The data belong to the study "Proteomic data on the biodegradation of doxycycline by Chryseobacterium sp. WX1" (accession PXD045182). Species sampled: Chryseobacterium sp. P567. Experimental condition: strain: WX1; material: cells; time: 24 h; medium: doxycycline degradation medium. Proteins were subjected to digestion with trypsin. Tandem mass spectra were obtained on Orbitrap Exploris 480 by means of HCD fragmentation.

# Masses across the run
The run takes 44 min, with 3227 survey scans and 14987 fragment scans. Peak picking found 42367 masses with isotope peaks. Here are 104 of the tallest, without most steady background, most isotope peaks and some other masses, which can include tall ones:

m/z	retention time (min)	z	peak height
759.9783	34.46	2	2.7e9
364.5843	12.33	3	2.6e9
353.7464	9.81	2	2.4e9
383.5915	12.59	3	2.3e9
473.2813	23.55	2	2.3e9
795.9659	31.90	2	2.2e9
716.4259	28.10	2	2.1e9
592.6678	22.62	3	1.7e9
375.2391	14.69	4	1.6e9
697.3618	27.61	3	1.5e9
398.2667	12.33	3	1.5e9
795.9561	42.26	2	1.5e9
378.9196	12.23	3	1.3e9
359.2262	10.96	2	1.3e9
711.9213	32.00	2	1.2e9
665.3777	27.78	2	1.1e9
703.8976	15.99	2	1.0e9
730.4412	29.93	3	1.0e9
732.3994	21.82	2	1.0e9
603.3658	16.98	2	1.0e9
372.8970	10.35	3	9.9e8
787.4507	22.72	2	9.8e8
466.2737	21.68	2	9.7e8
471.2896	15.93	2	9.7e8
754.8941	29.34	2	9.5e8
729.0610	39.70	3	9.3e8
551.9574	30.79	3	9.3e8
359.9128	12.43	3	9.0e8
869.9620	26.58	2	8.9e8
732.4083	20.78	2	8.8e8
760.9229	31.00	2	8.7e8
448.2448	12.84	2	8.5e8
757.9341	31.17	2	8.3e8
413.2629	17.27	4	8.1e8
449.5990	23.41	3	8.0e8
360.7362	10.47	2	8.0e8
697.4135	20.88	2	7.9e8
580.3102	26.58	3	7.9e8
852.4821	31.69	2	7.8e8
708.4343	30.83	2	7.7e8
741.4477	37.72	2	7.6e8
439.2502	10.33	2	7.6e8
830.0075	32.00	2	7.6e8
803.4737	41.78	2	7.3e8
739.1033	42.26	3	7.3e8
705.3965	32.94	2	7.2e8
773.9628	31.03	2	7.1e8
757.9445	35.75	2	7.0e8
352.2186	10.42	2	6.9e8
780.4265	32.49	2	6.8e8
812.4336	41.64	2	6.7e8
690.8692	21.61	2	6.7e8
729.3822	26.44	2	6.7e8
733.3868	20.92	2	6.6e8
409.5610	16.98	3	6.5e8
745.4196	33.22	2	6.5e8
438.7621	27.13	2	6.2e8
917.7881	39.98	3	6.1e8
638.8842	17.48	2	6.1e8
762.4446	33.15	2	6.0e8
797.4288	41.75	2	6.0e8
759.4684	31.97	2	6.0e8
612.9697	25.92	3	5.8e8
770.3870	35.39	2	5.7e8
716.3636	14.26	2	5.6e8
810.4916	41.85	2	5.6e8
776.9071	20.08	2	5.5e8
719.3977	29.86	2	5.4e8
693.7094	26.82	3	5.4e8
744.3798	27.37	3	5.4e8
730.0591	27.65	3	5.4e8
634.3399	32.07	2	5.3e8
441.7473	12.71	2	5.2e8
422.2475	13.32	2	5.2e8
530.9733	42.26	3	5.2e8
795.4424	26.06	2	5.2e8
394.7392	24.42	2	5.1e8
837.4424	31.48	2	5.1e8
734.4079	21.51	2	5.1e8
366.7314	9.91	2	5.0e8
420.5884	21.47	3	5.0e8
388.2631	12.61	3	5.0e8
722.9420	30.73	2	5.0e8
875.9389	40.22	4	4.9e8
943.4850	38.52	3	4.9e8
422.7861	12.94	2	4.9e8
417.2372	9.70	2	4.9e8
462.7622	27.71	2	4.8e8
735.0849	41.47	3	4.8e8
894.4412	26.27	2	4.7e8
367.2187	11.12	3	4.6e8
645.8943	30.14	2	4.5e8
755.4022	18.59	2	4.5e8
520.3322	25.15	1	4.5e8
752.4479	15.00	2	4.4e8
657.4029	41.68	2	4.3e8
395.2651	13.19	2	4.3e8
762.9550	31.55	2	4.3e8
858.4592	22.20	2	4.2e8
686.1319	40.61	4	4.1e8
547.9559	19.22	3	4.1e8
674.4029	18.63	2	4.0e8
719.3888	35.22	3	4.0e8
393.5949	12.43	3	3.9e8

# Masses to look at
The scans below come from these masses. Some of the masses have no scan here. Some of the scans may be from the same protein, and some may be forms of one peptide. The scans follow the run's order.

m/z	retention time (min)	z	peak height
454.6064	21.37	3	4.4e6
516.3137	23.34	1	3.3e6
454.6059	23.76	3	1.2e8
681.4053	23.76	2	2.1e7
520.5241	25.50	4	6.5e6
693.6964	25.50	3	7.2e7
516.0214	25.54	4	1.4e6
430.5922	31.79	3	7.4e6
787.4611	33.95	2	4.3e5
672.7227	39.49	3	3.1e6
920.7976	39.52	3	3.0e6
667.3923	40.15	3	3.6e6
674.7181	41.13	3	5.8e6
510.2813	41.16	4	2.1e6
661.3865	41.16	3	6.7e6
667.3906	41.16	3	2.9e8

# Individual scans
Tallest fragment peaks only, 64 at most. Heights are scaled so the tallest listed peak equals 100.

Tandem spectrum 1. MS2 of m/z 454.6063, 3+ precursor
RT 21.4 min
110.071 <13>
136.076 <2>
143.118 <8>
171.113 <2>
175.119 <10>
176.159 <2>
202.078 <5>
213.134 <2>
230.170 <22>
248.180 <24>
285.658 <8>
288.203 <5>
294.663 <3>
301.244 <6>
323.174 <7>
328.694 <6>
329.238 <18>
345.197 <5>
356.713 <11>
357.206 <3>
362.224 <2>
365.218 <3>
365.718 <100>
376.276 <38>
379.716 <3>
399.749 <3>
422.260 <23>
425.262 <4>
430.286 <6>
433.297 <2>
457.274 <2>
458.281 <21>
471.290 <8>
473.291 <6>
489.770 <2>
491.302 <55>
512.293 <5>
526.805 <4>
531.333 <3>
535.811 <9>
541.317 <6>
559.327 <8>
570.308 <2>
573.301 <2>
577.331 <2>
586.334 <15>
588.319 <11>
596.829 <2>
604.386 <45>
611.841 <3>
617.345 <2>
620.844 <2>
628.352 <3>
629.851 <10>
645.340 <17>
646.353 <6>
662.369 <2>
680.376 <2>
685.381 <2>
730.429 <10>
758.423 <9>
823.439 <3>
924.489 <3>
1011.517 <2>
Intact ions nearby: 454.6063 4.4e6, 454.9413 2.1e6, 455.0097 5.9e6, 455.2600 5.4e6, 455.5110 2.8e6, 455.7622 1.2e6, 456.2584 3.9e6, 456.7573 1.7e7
Possible sequences:
#1 DK[+229.1629]DGILDK[+229.1629] - secure
Source protein: OmpA family protein (EU348_11990, A0A411DNB2, Chryseobacterium indologenes)
Ion assignments: 376.276 (y1), 491.302 (y2), 604.386 (y3), 473.291 (b2), 588.319 (b3), 294.663 (b3^2), 645.340 (b4), 323.174 (b4^2), 758.423 (b5), 379.716 (b5^2), 570.308 (b3-H2O), 285.658 (b3-H2O^2), 617.345 (a4), 730.429 (a5), 230.170 (intact tag)

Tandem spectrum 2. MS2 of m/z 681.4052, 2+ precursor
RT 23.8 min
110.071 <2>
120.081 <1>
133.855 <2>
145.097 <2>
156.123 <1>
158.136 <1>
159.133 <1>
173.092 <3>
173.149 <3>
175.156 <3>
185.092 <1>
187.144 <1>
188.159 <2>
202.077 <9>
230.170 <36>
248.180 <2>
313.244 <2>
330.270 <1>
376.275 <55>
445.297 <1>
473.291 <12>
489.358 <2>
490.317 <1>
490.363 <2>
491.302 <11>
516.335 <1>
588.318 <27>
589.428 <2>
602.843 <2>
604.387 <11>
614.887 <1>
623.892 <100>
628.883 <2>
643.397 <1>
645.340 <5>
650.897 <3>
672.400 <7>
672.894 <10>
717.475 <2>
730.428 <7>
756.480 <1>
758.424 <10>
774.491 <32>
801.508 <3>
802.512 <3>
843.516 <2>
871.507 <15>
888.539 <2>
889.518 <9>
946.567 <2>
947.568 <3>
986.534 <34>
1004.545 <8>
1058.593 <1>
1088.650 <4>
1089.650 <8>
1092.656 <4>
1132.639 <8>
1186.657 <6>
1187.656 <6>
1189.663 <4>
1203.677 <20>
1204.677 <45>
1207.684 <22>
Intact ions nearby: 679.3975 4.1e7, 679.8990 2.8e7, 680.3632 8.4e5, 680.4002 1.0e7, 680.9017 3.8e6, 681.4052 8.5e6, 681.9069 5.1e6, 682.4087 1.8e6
Same neutral mass as scan 1, at another charge, but 2 min later. Shared peaks include that scan's b2, b3, b4, b5, y1, y2 and y3.
Possible sequences:
#1 DK[+229.1629]DGILDK[+229.1629] - secure
Source protein: OmpA family protein (EU348_11990, A0A411DNB2, Chryseobacterium indologenes)
Ion assignments: 376.275 (y1), 491.302 (y2), 604.387 (y3), 717.475 (y4), 774.491 (y5), 889.518 (y6), 623.892 (y7^2), 473.291 (b2), 588.318 (b3), 645.340 (b4), 758.424 (b5), 871.507 (b6), 986.534 (b7), 756.480 (y5-H2O), 614.887 (y7-H2O^2), 445.297 (a2), 730.428 (a5), 843.516 (a6), 672.400 (precursor-H2O^2), 672.894 (precursor-NH3^2), 643.397 (internal-K[+229.1629]DGI), 230.170 (intact tag)

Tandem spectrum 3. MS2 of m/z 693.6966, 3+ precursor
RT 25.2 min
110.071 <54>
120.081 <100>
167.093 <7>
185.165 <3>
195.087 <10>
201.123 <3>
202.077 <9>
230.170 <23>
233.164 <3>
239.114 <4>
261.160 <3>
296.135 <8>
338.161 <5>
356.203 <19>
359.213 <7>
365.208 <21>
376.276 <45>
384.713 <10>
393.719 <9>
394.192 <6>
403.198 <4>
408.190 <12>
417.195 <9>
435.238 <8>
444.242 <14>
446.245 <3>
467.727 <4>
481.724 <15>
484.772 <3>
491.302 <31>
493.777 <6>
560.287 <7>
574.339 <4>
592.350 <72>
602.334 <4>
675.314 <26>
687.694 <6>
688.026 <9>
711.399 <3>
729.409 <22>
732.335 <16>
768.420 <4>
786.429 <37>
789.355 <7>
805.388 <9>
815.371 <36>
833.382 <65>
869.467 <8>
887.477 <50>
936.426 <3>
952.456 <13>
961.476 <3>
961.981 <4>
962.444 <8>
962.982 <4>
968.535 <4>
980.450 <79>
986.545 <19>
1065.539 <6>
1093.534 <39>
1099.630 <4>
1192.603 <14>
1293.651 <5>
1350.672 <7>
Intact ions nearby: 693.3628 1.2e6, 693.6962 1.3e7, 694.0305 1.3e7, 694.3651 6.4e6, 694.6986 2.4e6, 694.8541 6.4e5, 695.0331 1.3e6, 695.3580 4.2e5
Possible sequences:
#1 [+229.1629]-Q[+0.9840]SNDGTFLVTGHTDK[+229.1629] - probable
Source protein: OmpA family protein (EU348_11990, A0A411DNB2, Chryseobacterium indologenes)
Ion assignments: 376.276 (y1), 491.302 (y2), 592.350 (y3), 729.409 (y4), 365.208 (y4^2), 786.429 (y5), 393.719 (y5^2), 887.477 (y6), 444.242 (y6^2), 986.545 (y7), 493.777 (y7^2), 1099.630 (y8), 359.213 (b1), 446.245 (b2), 560.287 (b3), 675.314 (b4), 732.335 (b5), 833.382 (b6), 980.450 (b7), 1093.534 (b8), 1192.603 (b9), 1293.651 (b10), 1350.672 (b11), 574.339 (y3-H2O), 711.399 (y4-H2O), 356.203 (y4-H2O^2), 768.420 (y5-H2O), 384.713 (y5-H2O^2), 869.467 (y6-H2O), 435.238 (y6-H2O^2), 968.535 (y7-H2O), 484.772 (y7-H2O^2), 815.371 (b6-H2O), 962.444 (b7-H2O), 805.388 (a6), 952.456 (a7), 1065.539 (a8), 687.694 (precursor-H2O^3), 688.026 (precursor-NH3^3), 167.093 (internal-GH-CO), 195.087 (internal-GH), 201.123 (internal-VT), 233.164 (internal-FL-CO), 239.114 (internal-HT), 261.160 (internal-FL), 296.135 (internal-TGH), 110.071 (Imm-H), 120.081 (Imm-F), 230.170 (intact tag)

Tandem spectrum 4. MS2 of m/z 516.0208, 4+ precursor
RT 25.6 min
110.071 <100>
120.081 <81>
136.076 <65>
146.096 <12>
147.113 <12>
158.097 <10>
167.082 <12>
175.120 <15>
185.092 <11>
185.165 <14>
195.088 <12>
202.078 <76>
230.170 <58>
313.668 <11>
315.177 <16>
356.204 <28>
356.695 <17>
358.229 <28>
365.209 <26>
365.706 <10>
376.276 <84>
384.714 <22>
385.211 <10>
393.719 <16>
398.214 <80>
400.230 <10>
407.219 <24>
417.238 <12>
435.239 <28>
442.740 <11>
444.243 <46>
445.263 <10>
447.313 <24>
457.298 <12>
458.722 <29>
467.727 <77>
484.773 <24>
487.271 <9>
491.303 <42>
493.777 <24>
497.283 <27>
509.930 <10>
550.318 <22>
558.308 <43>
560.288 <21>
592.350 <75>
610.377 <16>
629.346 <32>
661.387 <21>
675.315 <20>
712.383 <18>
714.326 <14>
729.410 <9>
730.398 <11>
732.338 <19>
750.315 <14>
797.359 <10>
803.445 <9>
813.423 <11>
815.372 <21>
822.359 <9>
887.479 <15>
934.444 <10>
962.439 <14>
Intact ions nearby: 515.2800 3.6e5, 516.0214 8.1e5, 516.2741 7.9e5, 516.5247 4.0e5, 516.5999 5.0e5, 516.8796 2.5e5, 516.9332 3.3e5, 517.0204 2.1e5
Relative to scan 3, this peptide measures about 18.01 Da lighter. Shared peaks include that scan's y2, y3, y4, y4^2, y5^2, y6, y6^2 and y7^2. Shifted by that mass: that scan's b5 to 714.326, b6 to 815.372, b7 to 962.439.
Possible sequences:
#1 [+229.1629]-QSN[-17.0265]DGTFLVTGHTDK[+229.1629] - favoured
Source protein: OmpA family protein (EU348_11990, A0A411DNB2, Chryseobacterium indologenes), if the peptide is right
Ion assignments: 376.276 (y1), 491.303 (y2), 592.350 (y3), 729.410 (y4), 365.209 (y4^2), 393.719 (y5^2), 887.479 (y6), 444.243 (y6^2), 493.777 (y7^2), 550.318 (y8^2), 358.229 (b1), 445.263 (b2), 714.326 (b5), 815.372 (b6), 962.439 (b7), 712.383 (y4-NH3), 356.204 (y4-H2O^2), 356.695 (y4-NH3^2), 384.714 (y5-H2O^2), 435.239 (y6-H2O^2), 484.773 (y7-H2O^2), 797.359 (b6-H2O), 934.444 (a7), 195.088 (internal-GH), 110.071 (Imm-H), 120.081 (Imm-F), 230.170 (intact tag)

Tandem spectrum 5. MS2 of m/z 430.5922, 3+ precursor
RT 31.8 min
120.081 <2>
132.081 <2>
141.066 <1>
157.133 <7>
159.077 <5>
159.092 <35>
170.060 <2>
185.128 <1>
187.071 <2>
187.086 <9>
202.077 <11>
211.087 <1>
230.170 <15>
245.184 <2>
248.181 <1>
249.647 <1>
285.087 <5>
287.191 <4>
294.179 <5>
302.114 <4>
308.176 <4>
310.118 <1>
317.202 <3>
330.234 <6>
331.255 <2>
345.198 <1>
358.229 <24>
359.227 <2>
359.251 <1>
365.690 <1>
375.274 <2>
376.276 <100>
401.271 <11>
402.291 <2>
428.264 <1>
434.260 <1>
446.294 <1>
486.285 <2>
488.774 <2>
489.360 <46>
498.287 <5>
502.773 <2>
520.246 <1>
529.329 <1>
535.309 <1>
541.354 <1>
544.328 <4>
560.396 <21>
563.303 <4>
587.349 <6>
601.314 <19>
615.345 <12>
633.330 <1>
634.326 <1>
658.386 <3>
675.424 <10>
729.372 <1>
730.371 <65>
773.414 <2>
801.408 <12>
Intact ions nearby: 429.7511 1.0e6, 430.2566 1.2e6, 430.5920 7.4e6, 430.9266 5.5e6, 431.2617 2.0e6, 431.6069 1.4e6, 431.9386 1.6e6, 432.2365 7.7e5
Possible sequences:
#1 [+229.1629]-GAAWDALK[+229.1629] - secure
Source protein: OmpA family protein (EU348_11990, A0A411DNB2, Chryseobacterium indologenes)
Ion assignments: 376.276 (y1), 489.360 (y2), 245.184 (y2^2), 560.396 (y3), 675.424 (y4), 287.191 (b1), 358.229 (b2), 615.345 (b4), 730.371 (b5), 801.408 (b6), 359.251 (y1-NH3), 330.234 (a2), 401.271 (a3), 587.349 (a4), 773.414 (a6), 157.133 (internal-AL-CO), 159.077 (internal-DA-CO), 185.128 (internal-AL), 187.071 (internal-DA), 302.114 (internal-WD), 159.092 (Imm-W), 230.170 (intact tag)

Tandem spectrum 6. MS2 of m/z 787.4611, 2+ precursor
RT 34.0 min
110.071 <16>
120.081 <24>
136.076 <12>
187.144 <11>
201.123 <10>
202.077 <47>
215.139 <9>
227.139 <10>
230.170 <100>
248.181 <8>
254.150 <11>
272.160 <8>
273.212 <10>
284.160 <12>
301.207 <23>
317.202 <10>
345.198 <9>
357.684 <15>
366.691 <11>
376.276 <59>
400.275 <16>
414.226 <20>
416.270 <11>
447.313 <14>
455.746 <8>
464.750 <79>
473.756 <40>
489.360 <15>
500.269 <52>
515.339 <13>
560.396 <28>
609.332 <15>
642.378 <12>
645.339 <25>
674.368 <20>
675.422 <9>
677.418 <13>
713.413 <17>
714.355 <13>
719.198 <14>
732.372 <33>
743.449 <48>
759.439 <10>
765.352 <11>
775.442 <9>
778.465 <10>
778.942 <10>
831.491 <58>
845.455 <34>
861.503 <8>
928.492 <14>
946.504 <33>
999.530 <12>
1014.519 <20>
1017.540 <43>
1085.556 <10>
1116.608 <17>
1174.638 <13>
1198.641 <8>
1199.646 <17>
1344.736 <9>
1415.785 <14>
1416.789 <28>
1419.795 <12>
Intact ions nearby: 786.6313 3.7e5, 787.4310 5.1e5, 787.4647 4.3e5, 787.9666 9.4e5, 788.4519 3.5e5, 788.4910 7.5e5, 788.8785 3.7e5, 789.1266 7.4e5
Compared with scan 5, the neutral mass is about 284.15 Da heavier. The peaks in common include that scan's y1, y2, y3 and y4. Shifted by that mass: that scan's b2 to 642.378 (b5 here), b5 to 1014.519 (b8 here), b6 to 1085.556 (b9 here).
Possible sequences:
#1 [+229.1629]-AVNGAAWDALK[+229.1629] - secure
Source protein: OmpA family protein (EU348_11990, A0A411DNB2, Chryseobacterium indologenes)
Ion assignments: 376.276 (y1), 489.360 (y2), 560.396 (y3), 675.422 (y4), 861.503 (y5), 1174.638 (y9), 301.207 (b1), 400.275 (b2), 642.378 (b5), 713.413 (b6), 1014.519 (b8), 1085.556 (b9), 1198.641 (b10), 273.212 (a1), 778.942 (precursor-NH3^2), 230.170 (intact tag)

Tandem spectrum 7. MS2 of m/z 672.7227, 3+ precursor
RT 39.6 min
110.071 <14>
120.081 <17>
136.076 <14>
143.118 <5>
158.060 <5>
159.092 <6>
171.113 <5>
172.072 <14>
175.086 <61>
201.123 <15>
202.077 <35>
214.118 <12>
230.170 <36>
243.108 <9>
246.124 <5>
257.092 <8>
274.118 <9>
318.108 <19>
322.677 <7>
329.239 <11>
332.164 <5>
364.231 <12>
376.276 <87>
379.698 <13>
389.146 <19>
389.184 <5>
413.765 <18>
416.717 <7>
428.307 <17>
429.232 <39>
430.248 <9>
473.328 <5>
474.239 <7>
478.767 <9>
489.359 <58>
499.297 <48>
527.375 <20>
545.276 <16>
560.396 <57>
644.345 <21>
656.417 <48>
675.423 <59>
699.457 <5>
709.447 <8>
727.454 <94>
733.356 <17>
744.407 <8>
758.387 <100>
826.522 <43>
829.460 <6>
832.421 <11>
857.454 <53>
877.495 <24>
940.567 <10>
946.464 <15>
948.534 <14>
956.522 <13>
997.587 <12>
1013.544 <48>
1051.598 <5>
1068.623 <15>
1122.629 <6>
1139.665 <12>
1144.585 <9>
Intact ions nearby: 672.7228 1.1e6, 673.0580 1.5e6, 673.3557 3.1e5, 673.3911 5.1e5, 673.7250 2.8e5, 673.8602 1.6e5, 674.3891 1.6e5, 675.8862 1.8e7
Against scan 6, the neutral mass is about 442.24 Da heavier. Shared peaks include scan 6's y1, y2, y3 and y4.
Possible sequences:
#1 [+229.1629]-VVVEAVNGAAW[+15.9949]DALK[+229.1629] - probable
Source protein: OmpA family protein (EU348_11990, A0A411DNB2, Chryseobacterium indologenes)
Ion assignments: 376.276 (y1), 489.359 (y2), 560.396 (y3), 675.423 (y4), 877.495 (y5), 948.534 (y6), 329.239 (b1), 428.307 (b2), 527.375 (b3), 656.417 (b4), 727.454 (b5), 826.522 (b6), 940.567 (b7), 997.587 (b8), 1068.623 (b9), 1139.665 (b10), 430.248 (y5-H2O^2), 709.447 (b5-H2O), 1051.598 (b9-NH3), 1122.629 (b10-NH3), 699.457 (a5), 143.118 (internal-AV-CO), 171.113 (internal-AV), 172.072 (internal-NG), 214.118 (internal-VN), 243.108 (internal-NGA), 246.124 (internal-AW[+15.9949]-CO), 274.118 (internal-AW[+15.9949]), 318.108 (internal-W[+15.9949]D), 389.146 (internal-AW[+15.9949]D), 159.092 (Imm-W), 230.170 (intact tag)

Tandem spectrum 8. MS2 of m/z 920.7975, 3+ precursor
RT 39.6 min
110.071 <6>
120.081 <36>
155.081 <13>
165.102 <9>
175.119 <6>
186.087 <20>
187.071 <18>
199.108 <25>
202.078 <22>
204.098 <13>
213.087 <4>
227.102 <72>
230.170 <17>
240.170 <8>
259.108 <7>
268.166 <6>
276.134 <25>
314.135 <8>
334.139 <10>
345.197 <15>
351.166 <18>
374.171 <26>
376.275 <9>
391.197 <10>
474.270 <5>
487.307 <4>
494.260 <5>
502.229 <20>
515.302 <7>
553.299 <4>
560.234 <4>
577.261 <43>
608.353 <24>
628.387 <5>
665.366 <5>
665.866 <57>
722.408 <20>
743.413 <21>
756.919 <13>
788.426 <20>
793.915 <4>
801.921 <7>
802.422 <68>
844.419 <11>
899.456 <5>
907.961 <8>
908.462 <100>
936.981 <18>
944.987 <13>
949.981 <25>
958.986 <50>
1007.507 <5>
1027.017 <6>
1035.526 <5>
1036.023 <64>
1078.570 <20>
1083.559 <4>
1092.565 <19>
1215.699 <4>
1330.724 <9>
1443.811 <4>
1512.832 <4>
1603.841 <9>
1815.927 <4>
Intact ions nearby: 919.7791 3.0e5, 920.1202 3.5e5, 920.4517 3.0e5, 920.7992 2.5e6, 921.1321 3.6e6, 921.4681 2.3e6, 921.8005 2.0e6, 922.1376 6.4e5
Possible sequences:
#1 [+229.1629]-DGILDK[+229.1629]DDLC[+57.0215]PDTPGLPEFQG - secure
Source protein: OmpA family protein (EU348_11990, A0A411DNB2, Chryseobacterium indologenes)
Ion assignments: 204.098 (y2), 351.166 (y3), 577.261 (y5), 844.419 (y8), 345.197 (b1), 515.302 (b3), 628.387 (b4), 743.413 (b5), 1215.699 (b7), 608.353 (b7^2), 1330.724 (b8), 665.866 (b8^2), 1443.811 (b9), 722.408 (b9^2), 1603.841 (b10), 802.422 (b10^2), 1815.927 (b12), 908.462 (b12^2), 958.986 (b13^2), 1007.507 (b14^2), 1036.023 (b15^2), 1092.565 (b16^2), 186.087 (y2-H2O), 187.071 (y2-NH3), 334.139 (y3-NH3), 560.234 (y5-NH3), 793.915 (b10-NH3^2), 899.456 (b12-H2O^2), 949.981 (b13-H2O^2), 1027.017 (b15-H2O^2), 1083.559 (b16-H2O^2), 487.307 (a3), 155.081 (internal-PG), 199.108 (internal-TP), 213.087 (internal-PD), 227.102 (internal-PE), 268.166 (internal-PGL), 276.134 (internal-FQ), 314.135 (internal-PDT), 374.171 (internal-PEF), 494.260 (internal-PGLPE), 502.229 (internal-PEFQ), 120.081 (Imm-F), 230.170 (intact tag)

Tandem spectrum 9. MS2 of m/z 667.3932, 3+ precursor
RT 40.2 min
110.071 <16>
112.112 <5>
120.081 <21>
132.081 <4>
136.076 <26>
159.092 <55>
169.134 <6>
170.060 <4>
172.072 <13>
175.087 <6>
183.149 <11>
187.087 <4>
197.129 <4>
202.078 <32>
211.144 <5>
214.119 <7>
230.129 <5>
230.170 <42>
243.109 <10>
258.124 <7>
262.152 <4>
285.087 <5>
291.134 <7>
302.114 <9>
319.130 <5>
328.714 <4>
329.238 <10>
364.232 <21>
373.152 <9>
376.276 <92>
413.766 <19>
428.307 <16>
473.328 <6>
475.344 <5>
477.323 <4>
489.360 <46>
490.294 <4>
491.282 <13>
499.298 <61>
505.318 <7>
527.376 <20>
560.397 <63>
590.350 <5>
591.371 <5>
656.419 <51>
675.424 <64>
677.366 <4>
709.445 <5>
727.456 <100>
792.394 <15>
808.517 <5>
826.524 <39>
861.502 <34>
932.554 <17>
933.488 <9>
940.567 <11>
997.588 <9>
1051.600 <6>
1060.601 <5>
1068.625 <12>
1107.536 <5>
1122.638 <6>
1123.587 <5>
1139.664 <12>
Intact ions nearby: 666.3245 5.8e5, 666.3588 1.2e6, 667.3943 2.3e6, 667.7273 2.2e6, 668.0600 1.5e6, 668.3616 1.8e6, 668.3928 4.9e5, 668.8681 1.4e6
Relative to scan 7, this peptide measures about 15.99 Da lighter. The peaks in common include scan 7's b7, b8, b9, b10, y1, y2, y3 and y4. Shifted by that mass: scan 7's y5 to 861.502.
Possible sequences:
#1 [+229.1629]-VVVEAVNGAAWDALK[+229.1629] - secure
Source protein: OmpA family protein (EU348_11990, A0A411DNB2, Chryseobacterium indologenes)
Ion assignments: 376.276 (y1), 489.360 (y2), 560.397 (y3), 675.424 (y4), 861.502 (y5), 1060.601 (y8), 329.238 (b1), 428.307 (b2), 527.376 (b3), 656.419 (b4), 727.456 (b5), 826.524 (b6), 940.567 (b7), 997.588 (b8), 1068.625 (b9), 1139.664 (b10), 709.445 (b5-H2O), 808.517 (b6-H2O), 1051.600 (b9-NH3), 1122.638 (b10-NH3), 172.072 (internal-NG), 214.119 (internal-VN), 230.129 (internal-AW-CO), 243.109 (internal-NGA), 258.124 (internal-AW), 302.114 (internal-WD), 373.152 (internal-AWD), 159.092 (Imm-W), 230.170 (intact tag)

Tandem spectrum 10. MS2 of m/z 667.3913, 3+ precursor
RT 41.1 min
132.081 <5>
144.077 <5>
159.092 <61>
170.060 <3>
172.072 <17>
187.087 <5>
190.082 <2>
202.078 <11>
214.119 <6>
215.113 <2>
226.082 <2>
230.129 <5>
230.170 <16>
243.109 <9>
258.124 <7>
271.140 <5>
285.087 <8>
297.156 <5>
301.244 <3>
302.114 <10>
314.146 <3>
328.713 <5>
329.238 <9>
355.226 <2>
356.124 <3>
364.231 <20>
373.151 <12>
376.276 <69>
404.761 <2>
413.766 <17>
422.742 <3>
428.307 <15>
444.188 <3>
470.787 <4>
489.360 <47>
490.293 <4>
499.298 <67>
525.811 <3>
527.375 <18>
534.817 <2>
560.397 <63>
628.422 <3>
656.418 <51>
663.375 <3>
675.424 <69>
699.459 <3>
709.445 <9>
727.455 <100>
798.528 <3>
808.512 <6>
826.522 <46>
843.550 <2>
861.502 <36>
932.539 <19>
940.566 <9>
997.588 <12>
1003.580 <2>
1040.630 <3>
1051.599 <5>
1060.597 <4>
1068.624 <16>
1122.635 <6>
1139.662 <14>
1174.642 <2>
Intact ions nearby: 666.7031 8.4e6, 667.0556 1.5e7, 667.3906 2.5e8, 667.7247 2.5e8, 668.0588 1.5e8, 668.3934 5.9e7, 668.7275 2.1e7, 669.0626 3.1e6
Same precursor as scan 9. The peaks in common include scan 9's b9, b10, y1, y2, y3, y4, y5 and y8.
Possible sequences:
#1 [+229.1629]-VVVEAVNGAAWDALK[+229.1629] - secure
Source protein: OmpA family protein (EU348_11990, A0A411DNB2, Chryseobacterium indologenes)
Ion assignments: 376.276 (y1), 489.360 (y2), 560.397 (y3), 675.424 (y4), 861.502 (y5), 932.539 (y6), 1003.580 (y7), 1060.597 (y8), 1174.642 (y9), 329.238 (b1), 428.307 (b2), 527.375 (b3), 656.418 (b4), 727.455 (b5), 826.522 (b6), 940.566 (b7), 997.588 (b8), 1068.624 (b9), 1139.662 (b10), 422.742 (y5-NH3^2), 709.445 (b5-H2O), 808.512 (b6-H2O), 1051.599 (b9-NH3), 1122.635 (b10-NH3), 301.244 (a1), 628.422 (a4), 699.459 (a5), 798.528 (a6), 1040.630 (a9), 144.077 (internal-NG-CO), 172.072 (internal-NG), 214.119 (internal-VN), 230.129 (internal-AW-CO), 243.109 (internal-NGA), 258.124 (internal-AW), 271.140 (internal-VNG), 302.114 (internal-WD), 314.146 (internal-NGAA), 373.151 (internal-AWD), 444.188 (internal-AAWD), 159.092 (Imm-W), 230.170 (intact tag)

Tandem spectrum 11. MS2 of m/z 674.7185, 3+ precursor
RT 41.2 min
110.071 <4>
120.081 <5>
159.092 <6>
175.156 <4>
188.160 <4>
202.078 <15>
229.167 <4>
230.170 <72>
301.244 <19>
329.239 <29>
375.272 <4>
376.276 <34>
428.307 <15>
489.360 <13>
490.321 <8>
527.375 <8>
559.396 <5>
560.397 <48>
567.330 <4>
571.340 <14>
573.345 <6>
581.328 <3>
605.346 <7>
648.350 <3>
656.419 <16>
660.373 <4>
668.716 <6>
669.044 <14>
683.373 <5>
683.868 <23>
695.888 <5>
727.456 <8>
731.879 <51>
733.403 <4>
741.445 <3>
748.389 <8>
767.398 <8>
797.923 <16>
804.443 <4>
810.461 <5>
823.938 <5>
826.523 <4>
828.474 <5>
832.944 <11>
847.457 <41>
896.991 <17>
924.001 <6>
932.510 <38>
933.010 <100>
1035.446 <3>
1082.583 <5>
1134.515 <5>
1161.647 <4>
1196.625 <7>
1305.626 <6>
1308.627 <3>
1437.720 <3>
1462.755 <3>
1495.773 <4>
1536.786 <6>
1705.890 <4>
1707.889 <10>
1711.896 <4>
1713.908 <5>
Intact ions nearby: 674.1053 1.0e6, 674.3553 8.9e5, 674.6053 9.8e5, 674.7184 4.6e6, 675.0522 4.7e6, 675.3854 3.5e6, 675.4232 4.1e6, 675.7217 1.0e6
Relative to scan 9, the neutral mass is about 21.98 Da heavier. Recurring here: that scan's b2, b3, b4, b5, b6, y1, y2 and y3. Moved by the same mass: scan 9's y8 to 1082.583.
Possible sequences:
#1 [+229.1629]-VVVEAVNGAAWDALK[+229.1629] and a sodium ion in place of a proton (+21.982 Da), position not fixed by the fragments - probable
Source protein: OmpA family protein (EU348_11990, A0A411DNB2, Chryseobacterium indologenes)
Ion assignments: 376.276 (y1), 489.360 (y2), 560.397 (y3), 1082.583 (y8), 1196.625 (y9), 648.350 (y10^2), 683.868 (y11^2), 1495.773 (y12), 748.389 (y12^2), 797.923 (y13^2), 847.457 (y14^2), 329.239 (b1), 428.307 (b2), 527.375 (b3), 656.419 (b4), 727.456 (b5), 826.523 (b6), 1462.755 (b12), 301.244 (a1), 668.716 (precursor-H2O^3), 669.044 (precursor-NH3^3), 159.092 (Imm-W), 230.170 (intact tag)

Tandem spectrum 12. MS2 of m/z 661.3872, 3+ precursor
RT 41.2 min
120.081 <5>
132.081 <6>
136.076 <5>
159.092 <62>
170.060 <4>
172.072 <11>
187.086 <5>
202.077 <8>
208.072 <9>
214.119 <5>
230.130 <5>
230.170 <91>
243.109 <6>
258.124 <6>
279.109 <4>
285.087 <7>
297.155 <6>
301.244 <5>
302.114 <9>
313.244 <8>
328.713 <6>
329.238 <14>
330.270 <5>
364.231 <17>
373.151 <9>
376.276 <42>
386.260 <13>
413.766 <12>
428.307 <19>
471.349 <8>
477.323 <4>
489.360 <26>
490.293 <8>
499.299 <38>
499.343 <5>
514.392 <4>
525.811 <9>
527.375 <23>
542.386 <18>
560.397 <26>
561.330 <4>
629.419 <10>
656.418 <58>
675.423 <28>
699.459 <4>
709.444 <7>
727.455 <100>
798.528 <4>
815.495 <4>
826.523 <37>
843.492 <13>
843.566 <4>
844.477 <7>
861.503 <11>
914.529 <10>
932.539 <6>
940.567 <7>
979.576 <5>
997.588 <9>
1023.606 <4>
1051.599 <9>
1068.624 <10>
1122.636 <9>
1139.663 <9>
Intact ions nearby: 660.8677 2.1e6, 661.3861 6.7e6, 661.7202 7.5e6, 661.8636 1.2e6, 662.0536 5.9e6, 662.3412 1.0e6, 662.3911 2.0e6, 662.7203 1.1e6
Possible sequences: no reliable match

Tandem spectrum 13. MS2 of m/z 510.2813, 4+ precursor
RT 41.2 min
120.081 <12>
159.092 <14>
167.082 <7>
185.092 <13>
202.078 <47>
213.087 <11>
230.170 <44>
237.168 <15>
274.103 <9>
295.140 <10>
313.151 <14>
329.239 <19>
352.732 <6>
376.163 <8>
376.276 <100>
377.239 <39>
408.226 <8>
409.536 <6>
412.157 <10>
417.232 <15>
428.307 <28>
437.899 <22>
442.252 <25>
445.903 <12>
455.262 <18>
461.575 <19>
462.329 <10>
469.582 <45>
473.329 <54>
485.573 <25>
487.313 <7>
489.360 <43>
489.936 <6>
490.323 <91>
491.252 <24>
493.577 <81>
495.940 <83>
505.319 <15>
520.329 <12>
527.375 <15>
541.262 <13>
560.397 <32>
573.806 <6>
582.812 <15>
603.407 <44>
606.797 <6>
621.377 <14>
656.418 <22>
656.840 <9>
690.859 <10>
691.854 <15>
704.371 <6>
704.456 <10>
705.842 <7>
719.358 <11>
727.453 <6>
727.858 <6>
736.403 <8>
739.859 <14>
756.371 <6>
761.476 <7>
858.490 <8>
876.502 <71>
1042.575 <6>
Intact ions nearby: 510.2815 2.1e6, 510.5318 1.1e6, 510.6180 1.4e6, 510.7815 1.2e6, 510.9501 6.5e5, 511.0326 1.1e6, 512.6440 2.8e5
Compared with scan 9, the neutral mass is about 37.94 Da heavier. The peaks in common include that scan's b1, b2, b3, b4, b5, y1, y2 and y3.
Possible sequences:
#1 [+229.1629]-VVVEAVNGAAWDALK[+229.1629] plus a calcium ion in place of two protons (+37.947 Da), site not determined - probable
Source protein: OmpA family protein (EU348_11990, A0A411DNB2, Chryseobacterium indologenes)
Ion assignments: 376.276 (y1), 489.360 (y2), 560.397 (y3), 606.797 (y9^2), 691.854 (y11^2), 756.371 (y12^2), 329.239 (b1), 428.307 (b2), 527.375 (b3), 656.418 (b4), 727.453 (b5), 541.262 (y8-NH3^2), 159.092 (Imm-W), 230.170 (intact tag)

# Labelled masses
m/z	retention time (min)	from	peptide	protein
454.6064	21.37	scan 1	DK[+229.1629]DGILDK[+229.1629]	OmpA family protein (A0A411DNB2)
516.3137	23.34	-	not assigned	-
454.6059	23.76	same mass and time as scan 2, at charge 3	DK[+229.1629]DGILDK[+229.1629]	OmpA family protein (A0A411DNB2)
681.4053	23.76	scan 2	DK[+229.1629]DGILDK[+229.1629]	OmpA family protein (A0A411DNB2)
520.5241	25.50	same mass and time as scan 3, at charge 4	[+229.1629]-Q[+0.9840]SNDGTFLVTGHTDK[+229.1629]	OmpA family protein (A0A411DNB2)
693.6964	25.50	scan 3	[+229.1629]-Q[+0.9840]SNDGTFLVTGHTDK[+229.1629]	OmpA family protein (A0A411DNB2)
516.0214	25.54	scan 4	[+229.1629]-QSN[-17.0265]DGTFLVTGHTDK[+229.1629] (uncertain)	OmpA family protein (A0A411DNB2), if the peptide is right
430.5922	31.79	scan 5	[+229.1629]-GAAWDALK[+229.1629]	OmpA family protein (A0A411DNB2)
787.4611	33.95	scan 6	[+229.1629]-AVNGAAWDALK[+229.1629]	OmpA family protein (A0A411DNB2)
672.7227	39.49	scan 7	[+229.1629]-VVVEAVNGAAW[+15.9949]DALK[+229.1629]	OmpA family protein (A0A411DNB2)
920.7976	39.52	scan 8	[+229.1629]-DGILDK[+229.1629]DDLC[+57.0215]PDTPGLPEFQG	OmpA family protein (A0A411DNB2)
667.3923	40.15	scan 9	[+229.1629]-VVVEAVNGAAWDALK[+229.1629]	OmpA family protein (A0A411DNB2)
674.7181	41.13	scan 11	[+229.1629]-VVVEAVNGAAWDALK[+229.1629] with a sodium ion in place of a proton (+21.982 Da) (unlocalised)	OmpA family protein (A0A411DNB2)
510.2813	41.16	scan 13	[+229.1629]-VVVEAVNGAAWDALK[+229.1629] plus a calcium ion in place of two protons (+37.947 Da), site not determined	OmpA family protein (A0A411DNB2)
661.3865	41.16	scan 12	not assigned	-
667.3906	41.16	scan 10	[+229.1629]-VVVEAVNGAAWDALK[+229.1629]	OmpA family protein (A0A411DNB2)

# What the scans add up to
- Scans 1, 2, 3, 5, 6, 7, 8, 9, 10, 11 and 13: 6 peptides of OmpA family protein (EU348_11990, A0A411DNB2, Chryseobacterium indologenes). These scans cover residues 233-255, 385-399 and 458-472 of its 503 residues. Scan 4 may belong here too.